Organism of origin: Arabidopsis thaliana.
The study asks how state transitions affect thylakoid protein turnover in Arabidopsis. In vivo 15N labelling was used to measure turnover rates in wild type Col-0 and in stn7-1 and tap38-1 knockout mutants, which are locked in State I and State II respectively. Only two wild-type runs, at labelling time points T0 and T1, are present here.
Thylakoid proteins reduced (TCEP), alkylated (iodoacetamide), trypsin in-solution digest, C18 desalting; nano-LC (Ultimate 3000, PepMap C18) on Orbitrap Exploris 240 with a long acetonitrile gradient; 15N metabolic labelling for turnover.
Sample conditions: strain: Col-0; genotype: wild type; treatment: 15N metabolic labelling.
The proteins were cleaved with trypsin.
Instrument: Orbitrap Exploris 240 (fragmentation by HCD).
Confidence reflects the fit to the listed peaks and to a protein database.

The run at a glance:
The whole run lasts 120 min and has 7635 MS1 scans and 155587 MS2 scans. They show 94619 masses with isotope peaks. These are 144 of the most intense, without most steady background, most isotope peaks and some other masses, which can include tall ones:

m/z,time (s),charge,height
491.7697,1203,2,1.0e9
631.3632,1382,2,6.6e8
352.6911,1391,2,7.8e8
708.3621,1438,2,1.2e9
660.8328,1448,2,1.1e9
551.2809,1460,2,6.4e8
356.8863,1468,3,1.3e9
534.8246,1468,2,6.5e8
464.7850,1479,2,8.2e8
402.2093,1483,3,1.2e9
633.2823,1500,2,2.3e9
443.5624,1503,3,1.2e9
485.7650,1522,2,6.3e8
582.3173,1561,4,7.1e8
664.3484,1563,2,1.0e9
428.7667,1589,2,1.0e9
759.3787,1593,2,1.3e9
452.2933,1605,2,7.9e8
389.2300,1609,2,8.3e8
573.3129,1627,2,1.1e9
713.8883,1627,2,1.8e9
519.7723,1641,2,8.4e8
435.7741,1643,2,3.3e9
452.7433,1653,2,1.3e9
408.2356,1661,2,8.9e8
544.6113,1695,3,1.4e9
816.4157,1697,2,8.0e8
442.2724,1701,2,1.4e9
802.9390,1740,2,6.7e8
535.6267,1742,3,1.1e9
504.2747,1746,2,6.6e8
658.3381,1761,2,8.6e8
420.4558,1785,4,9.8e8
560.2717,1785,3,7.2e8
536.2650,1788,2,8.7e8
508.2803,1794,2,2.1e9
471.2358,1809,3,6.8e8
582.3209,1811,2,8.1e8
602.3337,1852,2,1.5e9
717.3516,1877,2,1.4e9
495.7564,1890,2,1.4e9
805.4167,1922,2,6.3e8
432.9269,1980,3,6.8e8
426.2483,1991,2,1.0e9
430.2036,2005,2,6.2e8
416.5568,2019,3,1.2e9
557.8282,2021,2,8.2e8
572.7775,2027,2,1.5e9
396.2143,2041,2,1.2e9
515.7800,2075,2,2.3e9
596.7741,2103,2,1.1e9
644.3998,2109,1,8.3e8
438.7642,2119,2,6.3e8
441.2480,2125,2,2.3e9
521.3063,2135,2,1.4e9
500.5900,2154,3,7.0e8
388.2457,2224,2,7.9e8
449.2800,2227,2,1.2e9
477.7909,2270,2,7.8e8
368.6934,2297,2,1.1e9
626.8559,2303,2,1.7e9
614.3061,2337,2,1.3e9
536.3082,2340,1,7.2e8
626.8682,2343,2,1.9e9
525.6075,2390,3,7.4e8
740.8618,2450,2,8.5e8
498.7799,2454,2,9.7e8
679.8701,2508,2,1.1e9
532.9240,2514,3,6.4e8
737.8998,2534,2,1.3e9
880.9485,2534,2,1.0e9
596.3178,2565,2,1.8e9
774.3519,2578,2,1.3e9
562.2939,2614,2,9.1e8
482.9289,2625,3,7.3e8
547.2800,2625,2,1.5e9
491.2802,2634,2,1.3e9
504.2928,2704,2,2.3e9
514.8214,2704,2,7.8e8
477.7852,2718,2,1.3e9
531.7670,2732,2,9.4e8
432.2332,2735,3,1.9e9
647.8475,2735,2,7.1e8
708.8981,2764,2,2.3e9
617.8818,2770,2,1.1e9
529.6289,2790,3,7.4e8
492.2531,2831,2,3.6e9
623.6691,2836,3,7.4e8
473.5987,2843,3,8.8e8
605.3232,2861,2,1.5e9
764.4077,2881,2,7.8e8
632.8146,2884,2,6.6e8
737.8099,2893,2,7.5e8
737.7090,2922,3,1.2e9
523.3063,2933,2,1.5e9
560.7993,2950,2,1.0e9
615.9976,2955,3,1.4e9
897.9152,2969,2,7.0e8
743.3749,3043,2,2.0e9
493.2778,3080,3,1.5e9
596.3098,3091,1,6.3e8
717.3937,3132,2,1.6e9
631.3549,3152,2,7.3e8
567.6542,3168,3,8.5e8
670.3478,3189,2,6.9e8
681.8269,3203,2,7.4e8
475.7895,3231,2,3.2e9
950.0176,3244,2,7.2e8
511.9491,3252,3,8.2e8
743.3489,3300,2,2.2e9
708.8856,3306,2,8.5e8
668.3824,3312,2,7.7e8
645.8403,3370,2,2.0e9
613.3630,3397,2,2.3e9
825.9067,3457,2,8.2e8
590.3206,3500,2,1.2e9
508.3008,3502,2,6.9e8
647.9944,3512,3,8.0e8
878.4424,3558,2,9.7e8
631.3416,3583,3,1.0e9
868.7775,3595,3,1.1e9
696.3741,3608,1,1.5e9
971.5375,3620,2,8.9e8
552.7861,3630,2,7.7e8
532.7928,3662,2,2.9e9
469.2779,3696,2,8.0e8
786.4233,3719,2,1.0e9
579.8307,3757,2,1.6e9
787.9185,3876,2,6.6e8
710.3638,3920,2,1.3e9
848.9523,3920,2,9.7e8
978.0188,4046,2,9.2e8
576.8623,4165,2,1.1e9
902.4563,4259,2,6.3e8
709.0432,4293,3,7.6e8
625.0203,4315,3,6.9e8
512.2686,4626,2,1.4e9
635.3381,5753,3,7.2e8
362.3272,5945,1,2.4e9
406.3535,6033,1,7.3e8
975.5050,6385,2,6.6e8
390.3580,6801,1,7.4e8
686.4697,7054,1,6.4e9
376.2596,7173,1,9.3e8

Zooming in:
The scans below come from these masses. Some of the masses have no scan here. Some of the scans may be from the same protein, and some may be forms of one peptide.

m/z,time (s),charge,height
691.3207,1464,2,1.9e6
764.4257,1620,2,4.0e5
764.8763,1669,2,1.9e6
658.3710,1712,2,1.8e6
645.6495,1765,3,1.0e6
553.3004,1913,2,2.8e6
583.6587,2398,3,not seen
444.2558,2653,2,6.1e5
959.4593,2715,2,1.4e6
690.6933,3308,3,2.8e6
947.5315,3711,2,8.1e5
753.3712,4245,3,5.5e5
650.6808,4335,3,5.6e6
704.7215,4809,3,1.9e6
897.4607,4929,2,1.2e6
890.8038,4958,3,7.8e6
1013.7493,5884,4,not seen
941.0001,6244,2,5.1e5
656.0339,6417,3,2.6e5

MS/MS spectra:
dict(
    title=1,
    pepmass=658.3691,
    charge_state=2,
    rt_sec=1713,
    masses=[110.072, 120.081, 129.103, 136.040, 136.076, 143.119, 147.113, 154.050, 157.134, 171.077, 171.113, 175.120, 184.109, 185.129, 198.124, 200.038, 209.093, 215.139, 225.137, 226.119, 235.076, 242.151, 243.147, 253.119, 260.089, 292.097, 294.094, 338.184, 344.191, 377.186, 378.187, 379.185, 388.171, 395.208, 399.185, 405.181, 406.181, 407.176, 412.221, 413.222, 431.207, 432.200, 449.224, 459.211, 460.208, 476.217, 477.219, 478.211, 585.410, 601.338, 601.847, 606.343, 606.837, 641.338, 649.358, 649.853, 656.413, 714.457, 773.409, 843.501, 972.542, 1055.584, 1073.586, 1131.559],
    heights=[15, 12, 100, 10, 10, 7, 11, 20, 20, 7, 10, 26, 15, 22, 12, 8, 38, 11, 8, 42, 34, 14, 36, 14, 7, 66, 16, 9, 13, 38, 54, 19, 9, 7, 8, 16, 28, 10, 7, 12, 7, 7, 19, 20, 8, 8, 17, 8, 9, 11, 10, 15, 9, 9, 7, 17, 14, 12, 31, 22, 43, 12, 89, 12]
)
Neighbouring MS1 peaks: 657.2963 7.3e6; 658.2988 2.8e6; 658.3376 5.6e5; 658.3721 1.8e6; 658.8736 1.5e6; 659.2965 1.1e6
Peptide call: NKTEEEIALLR - secure
From: Eukaryotic translation initiation factor 3 subunit L (Q8H152)
Peak labels: y1 175.120 | b2-18 225.137 | b2-17 226.119 | b2 243.147 | b3 344.191 | b8-18(2+) 449.224 | y5 585.410 | y10(2+) 601.338 | parent-18(2+) 649.358 | parent-17(2+) 649.853 | y6 714.457 | y7 843.501 | y8 972.542 | y9-18 1055.584 | y9 1073.586

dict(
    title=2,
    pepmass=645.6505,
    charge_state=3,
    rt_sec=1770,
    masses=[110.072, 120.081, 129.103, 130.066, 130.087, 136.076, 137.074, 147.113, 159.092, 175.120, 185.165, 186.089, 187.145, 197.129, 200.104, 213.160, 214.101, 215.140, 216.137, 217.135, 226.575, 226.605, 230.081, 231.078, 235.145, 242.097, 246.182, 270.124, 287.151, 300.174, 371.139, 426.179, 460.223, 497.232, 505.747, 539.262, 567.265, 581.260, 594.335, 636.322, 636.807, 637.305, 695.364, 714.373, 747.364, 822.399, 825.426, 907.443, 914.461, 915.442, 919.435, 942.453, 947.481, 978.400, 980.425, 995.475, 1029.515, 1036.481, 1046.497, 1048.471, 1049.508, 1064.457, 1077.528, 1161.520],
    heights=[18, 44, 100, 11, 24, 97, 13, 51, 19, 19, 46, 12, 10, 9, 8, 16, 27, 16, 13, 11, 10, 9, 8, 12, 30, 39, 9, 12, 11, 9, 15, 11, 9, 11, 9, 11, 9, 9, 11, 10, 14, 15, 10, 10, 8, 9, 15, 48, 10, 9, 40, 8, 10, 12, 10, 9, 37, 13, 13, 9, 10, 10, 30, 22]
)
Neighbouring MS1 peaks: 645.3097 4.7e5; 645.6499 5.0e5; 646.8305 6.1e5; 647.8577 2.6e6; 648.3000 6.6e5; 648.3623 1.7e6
Peptide call: QWQAAWKEPDSSTVSSK - probable
From: Light-harvesting complex-like protein 3 isotype 2, chloroplastic (LIL3.2, Q6NKS4)
Peak labels: y1-18 129.103 | y1-17 130.087 | y1 147.113 | imm(W) 159.092 | y2-18 216.137 | a2 287.151 | b3-17 426.179 | b8-18(2+) 505.747 | b5-18 567.265 | y7 695.364 | y9 907.443 | y10 1036.481

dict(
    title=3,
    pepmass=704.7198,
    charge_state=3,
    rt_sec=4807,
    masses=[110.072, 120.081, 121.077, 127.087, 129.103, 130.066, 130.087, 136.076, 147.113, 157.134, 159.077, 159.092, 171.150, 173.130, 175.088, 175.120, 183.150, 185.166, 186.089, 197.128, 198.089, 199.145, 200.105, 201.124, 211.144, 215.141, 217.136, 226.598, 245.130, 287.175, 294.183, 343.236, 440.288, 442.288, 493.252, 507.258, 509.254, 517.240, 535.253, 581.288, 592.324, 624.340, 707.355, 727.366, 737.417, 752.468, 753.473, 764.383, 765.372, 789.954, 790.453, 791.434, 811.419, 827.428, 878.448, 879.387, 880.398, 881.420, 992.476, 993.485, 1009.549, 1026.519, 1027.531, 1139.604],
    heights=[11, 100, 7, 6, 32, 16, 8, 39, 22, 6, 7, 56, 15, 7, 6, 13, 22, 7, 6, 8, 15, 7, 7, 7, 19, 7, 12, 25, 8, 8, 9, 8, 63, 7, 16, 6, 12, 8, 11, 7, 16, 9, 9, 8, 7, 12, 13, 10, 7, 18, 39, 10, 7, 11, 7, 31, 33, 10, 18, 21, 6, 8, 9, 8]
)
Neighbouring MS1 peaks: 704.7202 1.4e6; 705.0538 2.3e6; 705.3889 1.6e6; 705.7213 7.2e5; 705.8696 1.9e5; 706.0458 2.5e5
Peptide call: ASGVGYPPWQAFVAQLPPVK - probable
From: hypothetical protein (AT9943_LOCUS16979, A0A7G2F1J5)
Peak labels: imm(F) 120.081 | y1-18 129.103 | y1-17 130.087 | imm(Y) 136.076 | y1 147.113 | b2 159.077 | imm(W) 159.092 | b3-18 198.089 | int PPV 294.183 | y3 343.236 | y4 440.288 | a6 507.258 | int PPWQ 509.254 | b6-18 517.240 | b6 535.253 | y7 752.468

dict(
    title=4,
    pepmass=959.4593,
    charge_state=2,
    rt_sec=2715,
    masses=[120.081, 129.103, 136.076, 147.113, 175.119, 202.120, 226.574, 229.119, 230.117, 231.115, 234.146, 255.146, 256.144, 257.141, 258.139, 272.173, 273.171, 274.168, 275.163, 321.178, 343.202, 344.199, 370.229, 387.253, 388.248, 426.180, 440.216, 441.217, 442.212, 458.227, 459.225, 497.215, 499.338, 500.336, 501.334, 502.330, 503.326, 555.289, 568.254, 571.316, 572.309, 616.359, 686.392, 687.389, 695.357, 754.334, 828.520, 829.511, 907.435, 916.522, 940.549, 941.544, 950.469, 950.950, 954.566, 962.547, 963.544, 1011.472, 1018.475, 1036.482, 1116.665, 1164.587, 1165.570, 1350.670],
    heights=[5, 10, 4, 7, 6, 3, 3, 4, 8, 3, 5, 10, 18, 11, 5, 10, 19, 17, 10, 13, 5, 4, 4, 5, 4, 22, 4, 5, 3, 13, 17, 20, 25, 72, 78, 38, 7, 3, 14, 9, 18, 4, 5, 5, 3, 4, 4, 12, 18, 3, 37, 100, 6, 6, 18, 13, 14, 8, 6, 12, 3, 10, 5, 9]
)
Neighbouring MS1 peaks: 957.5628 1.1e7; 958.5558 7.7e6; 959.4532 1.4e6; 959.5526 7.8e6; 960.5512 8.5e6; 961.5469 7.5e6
Compared with scan 2, the neutral mass is about 17.03 Da lighter. The peaks in common include scan 2's y1, y7, y9 and y10.
Peptide call: (pyro)-QWQAAWKEPDSSTVSSK - secure
From: Light-harvesting complex-like protein 3 isotype 2, chloroplastic (LIL3.2, Q6NKS4)
Peak labels: y1-18 129.103 | y1 147.113 | y2 234.146 | y3 321.178 | b3 426.180 | b4 497.215 | b5 568.254 | y7 695.357 | b6 754.334 | y9 907.435 | parent-17(2+) 950.950 | b8 1011.472 | y10-18 1018.475 | y10 1036.482 | y11 1164.587 | y12 1350.670

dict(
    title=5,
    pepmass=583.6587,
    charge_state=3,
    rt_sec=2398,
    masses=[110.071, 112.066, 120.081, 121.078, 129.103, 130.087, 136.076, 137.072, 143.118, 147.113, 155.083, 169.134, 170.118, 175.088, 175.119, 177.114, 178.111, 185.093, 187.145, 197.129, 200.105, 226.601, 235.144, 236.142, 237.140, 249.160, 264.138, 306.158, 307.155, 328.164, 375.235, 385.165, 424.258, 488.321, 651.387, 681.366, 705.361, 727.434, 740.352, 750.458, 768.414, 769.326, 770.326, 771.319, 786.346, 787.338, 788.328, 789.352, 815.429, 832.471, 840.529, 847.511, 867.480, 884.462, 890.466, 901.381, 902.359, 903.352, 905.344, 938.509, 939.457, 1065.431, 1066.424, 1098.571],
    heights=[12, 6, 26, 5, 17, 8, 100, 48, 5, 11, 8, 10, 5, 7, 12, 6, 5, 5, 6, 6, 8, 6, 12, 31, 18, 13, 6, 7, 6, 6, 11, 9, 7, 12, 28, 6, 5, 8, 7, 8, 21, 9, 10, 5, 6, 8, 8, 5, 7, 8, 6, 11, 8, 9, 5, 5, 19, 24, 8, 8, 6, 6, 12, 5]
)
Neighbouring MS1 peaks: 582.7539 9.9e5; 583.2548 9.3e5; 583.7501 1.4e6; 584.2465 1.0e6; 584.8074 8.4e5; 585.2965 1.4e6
Peptide call: KLANVSSDSPVYLSLR - probable
From: hypothetical protein (AT9943_LOCUS16979, A0A7G2F1J5)
Peak labels: imm(Y) 136.076 | y1 175.119 | y3 375.235 | y7(2+) 424.258 | y4 488.321 | y5 651.387 | y6 750.458 | b8 815.429 | y7 847.511 | b9-18 884.462 | b11 1098.571

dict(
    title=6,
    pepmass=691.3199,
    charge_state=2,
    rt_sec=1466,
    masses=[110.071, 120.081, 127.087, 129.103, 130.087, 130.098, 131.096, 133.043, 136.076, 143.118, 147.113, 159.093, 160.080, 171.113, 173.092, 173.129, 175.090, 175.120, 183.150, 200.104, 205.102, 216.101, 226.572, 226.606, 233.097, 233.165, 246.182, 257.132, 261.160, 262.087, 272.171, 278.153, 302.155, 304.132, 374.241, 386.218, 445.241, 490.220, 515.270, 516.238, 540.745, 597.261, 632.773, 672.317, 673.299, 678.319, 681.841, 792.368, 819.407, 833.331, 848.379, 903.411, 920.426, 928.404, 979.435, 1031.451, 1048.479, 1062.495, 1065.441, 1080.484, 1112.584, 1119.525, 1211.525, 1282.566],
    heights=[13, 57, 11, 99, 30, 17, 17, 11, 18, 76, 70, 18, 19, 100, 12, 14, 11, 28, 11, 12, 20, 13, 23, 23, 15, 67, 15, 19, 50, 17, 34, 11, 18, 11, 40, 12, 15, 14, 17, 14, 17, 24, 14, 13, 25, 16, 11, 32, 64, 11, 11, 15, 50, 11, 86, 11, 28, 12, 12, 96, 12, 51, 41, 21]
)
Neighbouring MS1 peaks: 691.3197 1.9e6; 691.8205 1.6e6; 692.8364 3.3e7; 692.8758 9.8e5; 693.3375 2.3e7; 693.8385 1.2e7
Peptide call: VAMTC(cam)EGC(cam)VGAVK - secure
From: Copper transport protein ATX1 (ATX1, Q94BT9)
Peak labels: y1-18 129.103 | y1-17 130.087 | imm(C(cam)) 133.043 | a2 143.118 | y1 147.113 | b2 171.113 | int MT-28 205.102 | int MT 233.097 | y2 246.182 | int TC(cam) 262.087 | b3 302.155 | int AMT 304.132 | y4 374.241 | y9(2+) 490.220 | y10(2+) 540.745 | y11-18(2+) 597.261 | y12-18(2+) 632.773 | y8 819.407 | y9 979.435 | y10 1080.484 | y11 1211.525 | y12 1282.566

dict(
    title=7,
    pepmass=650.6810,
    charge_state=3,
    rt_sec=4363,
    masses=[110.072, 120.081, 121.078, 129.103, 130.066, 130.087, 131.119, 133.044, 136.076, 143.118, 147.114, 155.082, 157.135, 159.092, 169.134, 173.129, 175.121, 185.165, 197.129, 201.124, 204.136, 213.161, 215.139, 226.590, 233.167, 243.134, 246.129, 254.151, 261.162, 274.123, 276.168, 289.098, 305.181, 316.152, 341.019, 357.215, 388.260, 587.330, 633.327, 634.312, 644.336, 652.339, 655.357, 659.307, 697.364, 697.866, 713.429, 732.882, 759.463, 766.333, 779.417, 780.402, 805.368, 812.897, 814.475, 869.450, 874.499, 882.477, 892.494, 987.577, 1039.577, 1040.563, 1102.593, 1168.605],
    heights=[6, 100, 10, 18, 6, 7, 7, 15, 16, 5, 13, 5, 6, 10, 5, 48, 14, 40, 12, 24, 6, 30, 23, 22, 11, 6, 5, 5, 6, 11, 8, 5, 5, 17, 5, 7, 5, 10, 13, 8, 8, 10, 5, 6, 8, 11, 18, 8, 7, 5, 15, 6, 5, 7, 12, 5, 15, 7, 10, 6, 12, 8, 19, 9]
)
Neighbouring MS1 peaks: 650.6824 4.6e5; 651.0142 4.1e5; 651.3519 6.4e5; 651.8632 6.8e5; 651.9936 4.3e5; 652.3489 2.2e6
Peptide call: LVIC(cam)AGPAEFIEEAFKR - secure
From: hypothetical protein (AT9943_LOCUS16979, A0A7G2F1J5)
Peak labels: imm(F) 120.081 | imm(C(cam)) 133.044 | y1 175.121 | a2 185.165 | b2 213.161 | y4(2+) 261.162 | int C(cam)AG 289.098 | y12(2+) 697.364 | y12(2+) 13C 697.866 | y13(2+) 732.882 | y6 779.417 | y14(2+) 812.897 | y15(2+) 869.450 | y7 892.494 | y9 1168.605

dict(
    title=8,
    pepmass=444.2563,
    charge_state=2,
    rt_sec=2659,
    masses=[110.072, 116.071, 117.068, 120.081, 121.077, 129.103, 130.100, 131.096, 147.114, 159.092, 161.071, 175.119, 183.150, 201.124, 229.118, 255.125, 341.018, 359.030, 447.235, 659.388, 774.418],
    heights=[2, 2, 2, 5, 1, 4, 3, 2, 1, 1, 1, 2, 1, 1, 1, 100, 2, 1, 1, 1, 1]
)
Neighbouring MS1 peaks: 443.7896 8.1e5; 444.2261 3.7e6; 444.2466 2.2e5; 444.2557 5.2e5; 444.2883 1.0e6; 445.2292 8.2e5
Peptide call: LDLVNWK - probable
From: SLH domain-containing protein (Q9LI75)
Peak labels: y1-18 129.103 | y1 147.114 | imm(W) 159.092 | a2 201.124 | b2 229.118 | y3 447.235 | y5 659.388 | y6 774.418

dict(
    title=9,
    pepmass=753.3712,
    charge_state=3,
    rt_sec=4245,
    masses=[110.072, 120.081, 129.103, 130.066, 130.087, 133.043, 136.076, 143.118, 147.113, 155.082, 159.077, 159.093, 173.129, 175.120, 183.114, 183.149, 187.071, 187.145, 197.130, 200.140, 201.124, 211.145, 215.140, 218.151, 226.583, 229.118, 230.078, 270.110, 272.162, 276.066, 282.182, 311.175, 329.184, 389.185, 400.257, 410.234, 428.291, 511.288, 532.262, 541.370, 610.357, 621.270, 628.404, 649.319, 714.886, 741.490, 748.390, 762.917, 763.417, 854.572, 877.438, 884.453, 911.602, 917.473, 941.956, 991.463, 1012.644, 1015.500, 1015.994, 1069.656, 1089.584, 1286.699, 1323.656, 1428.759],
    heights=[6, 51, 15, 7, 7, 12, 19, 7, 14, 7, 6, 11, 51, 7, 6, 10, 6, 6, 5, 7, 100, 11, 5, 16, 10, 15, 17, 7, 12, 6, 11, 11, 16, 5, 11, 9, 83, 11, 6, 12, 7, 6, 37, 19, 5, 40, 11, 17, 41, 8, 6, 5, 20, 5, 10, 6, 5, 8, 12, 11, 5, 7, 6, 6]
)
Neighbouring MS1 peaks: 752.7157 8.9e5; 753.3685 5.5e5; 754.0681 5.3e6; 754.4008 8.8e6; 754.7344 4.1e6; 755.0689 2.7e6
Peptide call: DLFDETTLYDKQWQAAWK - probable; DLFDETTLYDKQWQAWAK - outside chance
Two adjacent residues could be the other way round.
From: Light-harvesting complex-like protein 3 isotype 2, chloroplastic (LIL3.2, Q6NKS4)
Peak labels under the best match: imm(F) 120.081 | y1-18 129.103 | y1-17 130.087 | imm(Y) 136.076 | y1 147.113 | imm(W) 159.093 | a2 201.124 | b2 229.118 | y14(2+) 884.453 | y7 917.473 | y15(2+) 941.956 | y16(2+) 1015.500 | y16(2+) 13C 1015.994 | y10 1323.656
Probable second peptide in the scan: SLAGVTVC(cam)DAGC(cam)GTGLLSIPLAK, 3+, precursor 754.07. Ions: y2 218.151 | b3 272.162 | b4 329.184 | y4 428.291 | y6 628.404 | y7 741.490 | y8 854.572 | y9 911.602 | y10 1012.644

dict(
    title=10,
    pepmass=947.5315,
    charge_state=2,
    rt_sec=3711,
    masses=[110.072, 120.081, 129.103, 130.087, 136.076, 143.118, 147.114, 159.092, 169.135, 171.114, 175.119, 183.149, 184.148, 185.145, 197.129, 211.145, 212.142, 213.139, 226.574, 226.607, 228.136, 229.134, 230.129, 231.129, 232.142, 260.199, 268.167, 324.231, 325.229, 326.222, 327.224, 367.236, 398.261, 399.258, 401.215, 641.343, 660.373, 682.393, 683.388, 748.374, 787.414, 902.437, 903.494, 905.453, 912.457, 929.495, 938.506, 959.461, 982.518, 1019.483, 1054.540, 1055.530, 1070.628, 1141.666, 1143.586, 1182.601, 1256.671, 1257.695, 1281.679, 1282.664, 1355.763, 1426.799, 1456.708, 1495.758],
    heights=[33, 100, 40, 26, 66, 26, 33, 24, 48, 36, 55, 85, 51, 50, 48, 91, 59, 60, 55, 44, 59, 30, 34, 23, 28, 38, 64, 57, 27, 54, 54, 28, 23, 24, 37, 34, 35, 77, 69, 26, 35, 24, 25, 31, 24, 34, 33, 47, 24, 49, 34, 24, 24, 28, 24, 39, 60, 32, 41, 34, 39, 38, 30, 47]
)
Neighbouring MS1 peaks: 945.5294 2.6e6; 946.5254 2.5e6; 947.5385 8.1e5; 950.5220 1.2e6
Peptide call: VATPVAVDAAQQEAIAVLK - probable
From: SLH domain-containing protein (Q9LI75)
Peak labels: y1-18 129.103 | y1-17 130.087 | a2 143.118 | y1 147.114 | b2 171.114 | y2 260.199 | y10 1070.628 | y11 1141.666 | y13 1355.763 | y14 1426.799

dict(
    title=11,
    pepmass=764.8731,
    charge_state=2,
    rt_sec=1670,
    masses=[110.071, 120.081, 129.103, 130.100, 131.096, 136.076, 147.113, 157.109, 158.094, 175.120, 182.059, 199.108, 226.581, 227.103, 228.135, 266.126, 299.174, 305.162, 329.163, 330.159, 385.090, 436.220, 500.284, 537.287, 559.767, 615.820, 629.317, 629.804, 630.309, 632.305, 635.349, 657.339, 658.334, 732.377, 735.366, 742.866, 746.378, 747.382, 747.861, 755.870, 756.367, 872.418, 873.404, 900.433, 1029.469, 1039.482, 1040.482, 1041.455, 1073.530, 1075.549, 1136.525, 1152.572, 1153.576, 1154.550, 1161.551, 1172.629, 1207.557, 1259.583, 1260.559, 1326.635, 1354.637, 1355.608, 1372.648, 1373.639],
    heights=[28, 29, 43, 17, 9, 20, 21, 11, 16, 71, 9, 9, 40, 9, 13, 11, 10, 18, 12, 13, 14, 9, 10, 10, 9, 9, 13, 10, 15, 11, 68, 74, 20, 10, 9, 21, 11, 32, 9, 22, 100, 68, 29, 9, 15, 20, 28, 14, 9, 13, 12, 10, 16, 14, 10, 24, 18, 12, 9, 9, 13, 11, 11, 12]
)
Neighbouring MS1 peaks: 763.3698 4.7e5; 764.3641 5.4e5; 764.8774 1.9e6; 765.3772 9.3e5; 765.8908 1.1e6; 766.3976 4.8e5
Peptide call: RLTEEAGDYTAFR - secure
From: DEAD-box ATP-dependent RNA helicase 3, chloroplastic (RH3, Q8L7S8)
Peak labels: imm(F) 120.081 | imm(Y) 136.076 | y1-18 157.109 | y1-17 158.094 | y1 175.120 | y2-17 305.162 | b4 500.284 | b10-18(2+) 559.767 | b5 629.317 | y5 657.339 | parent-18(2+) 755.870 | parent-17(2+) 756.367 | b8 872.418 | y8 900.433 | y9 1029.469 | b10 1136.525 | b11 1207.557 | y11 1259.583 | a12 1326.635 | b12 1354.637 | y12-17 1355.608 | y12 1372.648

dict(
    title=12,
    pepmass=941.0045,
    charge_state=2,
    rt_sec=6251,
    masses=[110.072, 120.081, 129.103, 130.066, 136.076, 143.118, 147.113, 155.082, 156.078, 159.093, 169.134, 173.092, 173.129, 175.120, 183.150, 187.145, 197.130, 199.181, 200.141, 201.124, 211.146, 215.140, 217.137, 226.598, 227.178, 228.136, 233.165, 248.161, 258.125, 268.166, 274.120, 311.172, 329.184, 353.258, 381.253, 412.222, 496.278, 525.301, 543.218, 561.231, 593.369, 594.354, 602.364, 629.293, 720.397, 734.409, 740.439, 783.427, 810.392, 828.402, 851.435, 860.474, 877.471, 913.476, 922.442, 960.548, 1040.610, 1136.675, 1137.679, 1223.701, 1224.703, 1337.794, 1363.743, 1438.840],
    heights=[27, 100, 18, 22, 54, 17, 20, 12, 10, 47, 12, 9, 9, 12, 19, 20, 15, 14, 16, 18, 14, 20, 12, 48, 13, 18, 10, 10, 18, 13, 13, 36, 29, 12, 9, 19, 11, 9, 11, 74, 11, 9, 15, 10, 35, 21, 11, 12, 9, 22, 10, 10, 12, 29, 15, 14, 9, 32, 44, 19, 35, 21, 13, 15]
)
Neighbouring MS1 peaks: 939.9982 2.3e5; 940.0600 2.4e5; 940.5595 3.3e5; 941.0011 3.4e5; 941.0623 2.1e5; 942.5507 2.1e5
Peptide call: no peptide assigned

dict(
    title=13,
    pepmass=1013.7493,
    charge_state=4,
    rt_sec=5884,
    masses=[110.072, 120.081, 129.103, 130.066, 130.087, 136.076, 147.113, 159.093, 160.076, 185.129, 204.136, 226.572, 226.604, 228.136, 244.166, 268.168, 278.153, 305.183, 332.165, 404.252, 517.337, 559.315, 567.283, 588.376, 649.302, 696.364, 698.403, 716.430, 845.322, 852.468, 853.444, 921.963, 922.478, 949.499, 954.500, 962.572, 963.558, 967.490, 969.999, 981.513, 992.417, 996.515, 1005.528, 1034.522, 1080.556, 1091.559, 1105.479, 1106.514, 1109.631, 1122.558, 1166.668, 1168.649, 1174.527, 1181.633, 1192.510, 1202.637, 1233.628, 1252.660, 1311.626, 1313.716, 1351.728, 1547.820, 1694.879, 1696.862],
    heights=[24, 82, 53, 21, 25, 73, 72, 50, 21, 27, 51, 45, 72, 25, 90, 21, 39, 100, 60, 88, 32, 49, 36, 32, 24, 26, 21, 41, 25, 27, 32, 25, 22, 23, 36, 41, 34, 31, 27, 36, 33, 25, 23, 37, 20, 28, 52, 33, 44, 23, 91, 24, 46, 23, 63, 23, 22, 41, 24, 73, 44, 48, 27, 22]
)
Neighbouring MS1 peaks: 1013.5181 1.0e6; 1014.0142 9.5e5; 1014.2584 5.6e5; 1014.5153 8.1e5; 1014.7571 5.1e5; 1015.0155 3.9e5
Peptide call: DVGC(cam)HFEFISPPTVGDLLESSADQVVATLN(deam)GVHPDSIK - favoured
From: DEAD-box ATP-dependent RNA helicase 3, chloroplastic (RH3, Q8L7S8), if the peptide is right
Peak labels: imm(H) 110.072 | imm(F) 120.081 | y1-18 129.103 | y1-17 130.087 | y1 147.113 | y5 559.315 | int PPTVGD 567.283 | y6 696.364 | b7 845.322 | y8 852.468 | y9 967.490 | y19(2+) 969.999 | y20(2+) 1034.522 | y10 1080.556 | b9 1105.479 | y11 1181.633 | b10 1192.510 | y24(2+) 1233.628 | y12 1252.660 | y13 1351.728

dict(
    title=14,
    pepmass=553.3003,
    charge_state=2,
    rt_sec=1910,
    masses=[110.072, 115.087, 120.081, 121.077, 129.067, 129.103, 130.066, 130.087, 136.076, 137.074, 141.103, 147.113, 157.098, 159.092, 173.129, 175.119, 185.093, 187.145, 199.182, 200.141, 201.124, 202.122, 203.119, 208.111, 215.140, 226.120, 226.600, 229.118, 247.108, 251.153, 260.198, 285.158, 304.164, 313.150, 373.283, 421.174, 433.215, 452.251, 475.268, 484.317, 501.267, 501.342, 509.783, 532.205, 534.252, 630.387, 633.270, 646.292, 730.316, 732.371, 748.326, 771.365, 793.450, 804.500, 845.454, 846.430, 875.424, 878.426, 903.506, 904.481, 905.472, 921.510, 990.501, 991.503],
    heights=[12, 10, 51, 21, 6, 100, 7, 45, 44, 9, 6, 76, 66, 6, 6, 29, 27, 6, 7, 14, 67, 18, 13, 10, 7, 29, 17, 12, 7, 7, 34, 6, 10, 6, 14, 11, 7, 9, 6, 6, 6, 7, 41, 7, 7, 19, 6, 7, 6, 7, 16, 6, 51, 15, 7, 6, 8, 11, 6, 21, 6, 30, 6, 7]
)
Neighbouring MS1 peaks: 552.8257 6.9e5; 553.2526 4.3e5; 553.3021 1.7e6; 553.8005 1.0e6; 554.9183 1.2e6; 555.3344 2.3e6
Peptide call: SPQYEQLLK - secure
From: Eukaryotic translation initiation factor 3 subunit L (Q8H152)
Peak labels: y1-18 129.103 | y1-17 130.087 | imm(Y) 136.076 | y1 147.113 | a2 157.098 | b2 185.093 | int PQ 226.120 | y2 260.198 | a3 285.158 | b3 313.150 | y3 373.283 | int QYE 421.174 | y7-18(2+) 452.251 | y4-17 484.317 | y8-17(2+) 501.267 | y4 501.342 | y8(2+) 509.783 | y5 630.387 | y6 793.450 | y7-17 904.481 | y7 921.510

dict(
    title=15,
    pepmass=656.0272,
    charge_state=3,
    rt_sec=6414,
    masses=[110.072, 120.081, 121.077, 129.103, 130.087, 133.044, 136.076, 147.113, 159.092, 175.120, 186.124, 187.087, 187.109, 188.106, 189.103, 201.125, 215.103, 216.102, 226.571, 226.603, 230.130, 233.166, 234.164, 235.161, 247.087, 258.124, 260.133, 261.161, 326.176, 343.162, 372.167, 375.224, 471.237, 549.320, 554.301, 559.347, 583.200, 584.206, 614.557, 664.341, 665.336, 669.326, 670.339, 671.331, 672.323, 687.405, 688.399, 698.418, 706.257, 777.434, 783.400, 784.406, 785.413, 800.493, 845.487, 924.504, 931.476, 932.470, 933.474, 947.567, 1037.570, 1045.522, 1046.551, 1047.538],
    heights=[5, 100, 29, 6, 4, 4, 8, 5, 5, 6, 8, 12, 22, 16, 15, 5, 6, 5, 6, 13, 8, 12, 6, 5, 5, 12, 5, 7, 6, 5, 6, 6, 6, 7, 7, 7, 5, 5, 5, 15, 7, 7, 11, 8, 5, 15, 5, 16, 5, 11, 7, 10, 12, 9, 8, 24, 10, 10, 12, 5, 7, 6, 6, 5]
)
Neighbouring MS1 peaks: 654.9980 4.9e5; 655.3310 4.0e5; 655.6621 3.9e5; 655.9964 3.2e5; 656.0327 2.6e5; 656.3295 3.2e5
Peptide call: AWNVYGVLN(deam)FLQALVEK with an M+1 precursor - uncertain; AWNVYGVLNFLQALVEK with an M+2 precursor - uncertain
The extra dalton could be deamidation or an isotope peak.
From: Eukaryotic translation initiation factor 3 subunit L (Q8H152)
Peak labels under the best match: imm(F) 120.081 | y1-18 129.103 | y1-17 130.087 | imm(Y) 136.076 | y1 147.113 | imm(W) 159.092 | a2 230.130 | b2 258.124 | b3 372.167 | y3 375.224 | b4 471.237 | y5 559.347 | y6 687.405 | y7 800.493 | y8 947.567

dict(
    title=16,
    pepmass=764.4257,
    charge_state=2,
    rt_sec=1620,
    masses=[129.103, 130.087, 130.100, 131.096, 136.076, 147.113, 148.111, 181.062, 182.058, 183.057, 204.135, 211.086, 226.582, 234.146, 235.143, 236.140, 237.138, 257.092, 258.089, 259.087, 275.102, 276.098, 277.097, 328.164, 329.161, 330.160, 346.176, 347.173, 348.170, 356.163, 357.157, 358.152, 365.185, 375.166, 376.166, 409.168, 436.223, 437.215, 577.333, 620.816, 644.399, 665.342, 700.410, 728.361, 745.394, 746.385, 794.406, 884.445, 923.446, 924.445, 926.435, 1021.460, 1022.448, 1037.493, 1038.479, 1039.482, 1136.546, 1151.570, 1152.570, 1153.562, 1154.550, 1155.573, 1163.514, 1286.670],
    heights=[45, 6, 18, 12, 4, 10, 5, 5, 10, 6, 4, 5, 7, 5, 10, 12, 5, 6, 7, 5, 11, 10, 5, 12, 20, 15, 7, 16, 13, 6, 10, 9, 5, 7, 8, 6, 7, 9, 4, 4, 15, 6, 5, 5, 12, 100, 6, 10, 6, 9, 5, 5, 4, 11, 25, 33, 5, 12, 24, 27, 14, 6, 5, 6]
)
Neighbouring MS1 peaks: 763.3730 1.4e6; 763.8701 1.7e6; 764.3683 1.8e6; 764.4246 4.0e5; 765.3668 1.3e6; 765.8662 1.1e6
Peptide call: KLAEDNNVPLSSIK - uncertain
From: Dihydrolipoyllysine-residue acetyltransferase component 2 of pyruvate dehydrogenase complex, mitochondrial (At3g13930, Q8RWN9), if the peptide is right
Peak labels: y1-18 129.103 | y1-17 130.087 | y1 147.113 | y6 644.399 | b8 884.445 | y12 1286.670

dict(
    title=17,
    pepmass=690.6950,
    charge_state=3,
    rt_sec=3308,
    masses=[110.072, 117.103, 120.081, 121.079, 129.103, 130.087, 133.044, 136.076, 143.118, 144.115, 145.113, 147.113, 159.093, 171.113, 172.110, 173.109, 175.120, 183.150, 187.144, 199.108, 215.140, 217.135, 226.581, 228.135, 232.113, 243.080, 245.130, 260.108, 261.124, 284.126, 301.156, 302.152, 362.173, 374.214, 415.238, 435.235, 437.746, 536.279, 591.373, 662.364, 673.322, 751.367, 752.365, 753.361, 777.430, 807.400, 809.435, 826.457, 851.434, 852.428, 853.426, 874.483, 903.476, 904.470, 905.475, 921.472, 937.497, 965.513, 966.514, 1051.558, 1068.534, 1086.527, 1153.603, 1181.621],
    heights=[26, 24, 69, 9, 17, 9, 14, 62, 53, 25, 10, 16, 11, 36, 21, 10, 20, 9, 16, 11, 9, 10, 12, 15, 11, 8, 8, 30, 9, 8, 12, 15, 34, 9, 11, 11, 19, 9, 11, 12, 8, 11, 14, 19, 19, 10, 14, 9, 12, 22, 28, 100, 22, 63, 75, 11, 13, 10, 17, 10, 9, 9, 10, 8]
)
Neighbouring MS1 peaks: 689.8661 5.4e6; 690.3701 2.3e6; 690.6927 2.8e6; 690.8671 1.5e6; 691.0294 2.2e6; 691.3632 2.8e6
Peptide call: VC(cam)PSHILNFQPGEAFVVR - probable
From: Beta carbonic anhydrase 4 (BCA4, Q94CE4)
Peak labels: imm(H) 110.072 | imm(F) 120.081 | imm(C(cam)) 133.044 | y1 175.120 | a2 232.113 | b2 260.108 | int PGE 284.126 | int PSHI 435.235 | y8(2+) 437.746 | int PSHILN 662.364 | y7 777.430 | y8 874.483 | b8 921.472 | b9 1068.534

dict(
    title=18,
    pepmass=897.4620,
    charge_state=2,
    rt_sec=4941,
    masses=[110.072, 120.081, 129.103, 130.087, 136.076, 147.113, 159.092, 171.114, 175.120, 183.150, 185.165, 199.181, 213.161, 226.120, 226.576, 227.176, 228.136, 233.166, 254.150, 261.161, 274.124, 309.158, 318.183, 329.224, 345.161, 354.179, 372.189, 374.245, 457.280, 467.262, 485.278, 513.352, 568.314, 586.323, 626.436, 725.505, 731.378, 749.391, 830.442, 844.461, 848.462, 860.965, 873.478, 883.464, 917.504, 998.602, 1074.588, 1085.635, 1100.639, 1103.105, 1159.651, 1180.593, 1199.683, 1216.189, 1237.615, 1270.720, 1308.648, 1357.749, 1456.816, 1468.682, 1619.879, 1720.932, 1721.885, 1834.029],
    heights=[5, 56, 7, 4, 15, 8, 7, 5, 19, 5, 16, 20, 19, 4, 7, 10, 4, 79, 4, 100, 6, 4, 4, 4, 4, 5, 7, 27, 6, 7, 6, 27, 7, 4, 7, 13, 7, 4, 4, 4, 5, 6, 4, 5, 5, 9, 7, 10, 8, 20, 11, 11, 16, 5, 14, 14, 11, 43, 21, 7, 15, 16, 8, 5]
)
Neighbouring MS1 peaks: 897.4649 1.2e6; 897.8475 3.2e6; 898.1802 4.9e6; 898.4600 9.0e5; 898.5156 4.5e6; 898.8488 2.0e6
Peptide call: LVIC(cam)AGPAEFIEEAFK - probable
From: hypothetical protein (AT9943_LOCUS16979, A0A7G2F1J5)
Peak labels: imm(F) 120.081 | y1-18 129.103 | y1-17 130.087 | y1 147.113 | a2 185.165 | b2 213.161 | y7 883.464 | y10 1180.593 | y11 1237.615 | y12 1308.648 | y13 1468.682
Probable second peptide in the scan: FLILGGGSLLTYVSANSTGDVLPIKR, 3+, precursor 897.85. Ions: y1 175.120 | b2 261.161 | b3 374.245 | y4 513.352 | y5 626.436 | y6 725.505 | y9 998.602 | y10 1085.635 | y11 1199.683 | y12 1270.720 | y13 1357.749 | y14 1456.816 | y15 1619.879 | y16 1720.932

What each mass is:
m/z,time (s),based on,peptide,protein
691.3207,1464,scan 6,VAMTC(cam)EGC(cam)VGAVK,ATX1
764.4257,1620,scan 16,KLAEDNNVPLSSIK (uncertain),"At3g13930, if the peptide is right"
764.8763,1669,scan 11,RLTEEAGDYTAFR,RH3
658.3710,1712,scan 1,NKTEEEIALLR,Eukaryotic translation initiation factor 3 subunit L (Q8H152)
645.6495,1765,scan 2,QWQAAWKEPDSSTVSSK,LIL3.2
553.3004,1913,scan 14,SPQYEQLLK,Eukaryotic translation initiation factor 3 subunit L (Q8H152)
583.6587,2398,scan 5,KLANVSSDSPVYLSLR,hypothetical protein (A0A7G2F1J5)
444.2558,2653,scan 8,LDLVNWK,SLH domain-containing protein (Q9LI75)
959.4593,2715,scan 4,(pyro)-QWQAAWKEPDSSTVSSK,LIL3.2
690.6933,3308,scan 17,VC(cam)PSHILNFQPGEAFVVR,BCA4
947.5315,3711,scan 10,VATPVAVDAAQQEAIAVLK,SLH domain-containing protein (Q9LI75)
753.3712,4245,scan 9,DLFDETTLYDKQWQAAWK,LIL3.2
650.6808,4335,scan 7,LVIC(cam)AGPAEFIEEAFKR,hypothetical protein (A0A7G2F1J5)
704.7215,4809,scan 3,ASGVGYPPWQAFVAQLPPVK,hypothetical protein (A0A7G2F1J5)
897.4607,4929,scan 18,LVIC(cam)AGPAEFIEEAFK,hypothetical protein (A0A7G2F1J5)
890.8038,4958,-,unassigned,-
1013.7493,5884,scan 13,DVGC(cam)HFEFISPPTVGDLLESSADQVVATLN(deam)GVHPDSIK (uncertain),"RH3, if the peptide is right"
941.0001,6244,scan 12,unassigned,-
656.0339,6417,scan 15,AWNVYGVLN(deam)FLQALVEK with an M+1 precursor (uncertain),Eukaryotic translation initiation factor 3 subunit L (Q8H152)

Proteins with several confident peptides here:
- Scans 1, 14 and 15: 3 peptides of Eukaryotic translation initiation factor 3 subunit L (Q8H152). These scans cover residues 157-167, 172-188 and 306-314 of its 514 residues.
- Scans 2, 4 and 9: 2 peptides of Light-harvesting complex-like protein 3 isotype 2, chloroplastic (LIL3.2, Q6NKS4). These scans cover residues 230-257 of its 258 residues.
- Scans 3, 5, 7 and 18: 4 peptides of hypothetical protein (AT9943_LOCUS16979, A0A7G2F1J5). These scans cover residues 372-388, 454-469 and 476-495 of its 509 residues.
- Scans 8 and 10: 2 peptides of SLH domain-containing protein (Q9LI75). These scans cover residues 181-199 and 301-307 of its 567 residues.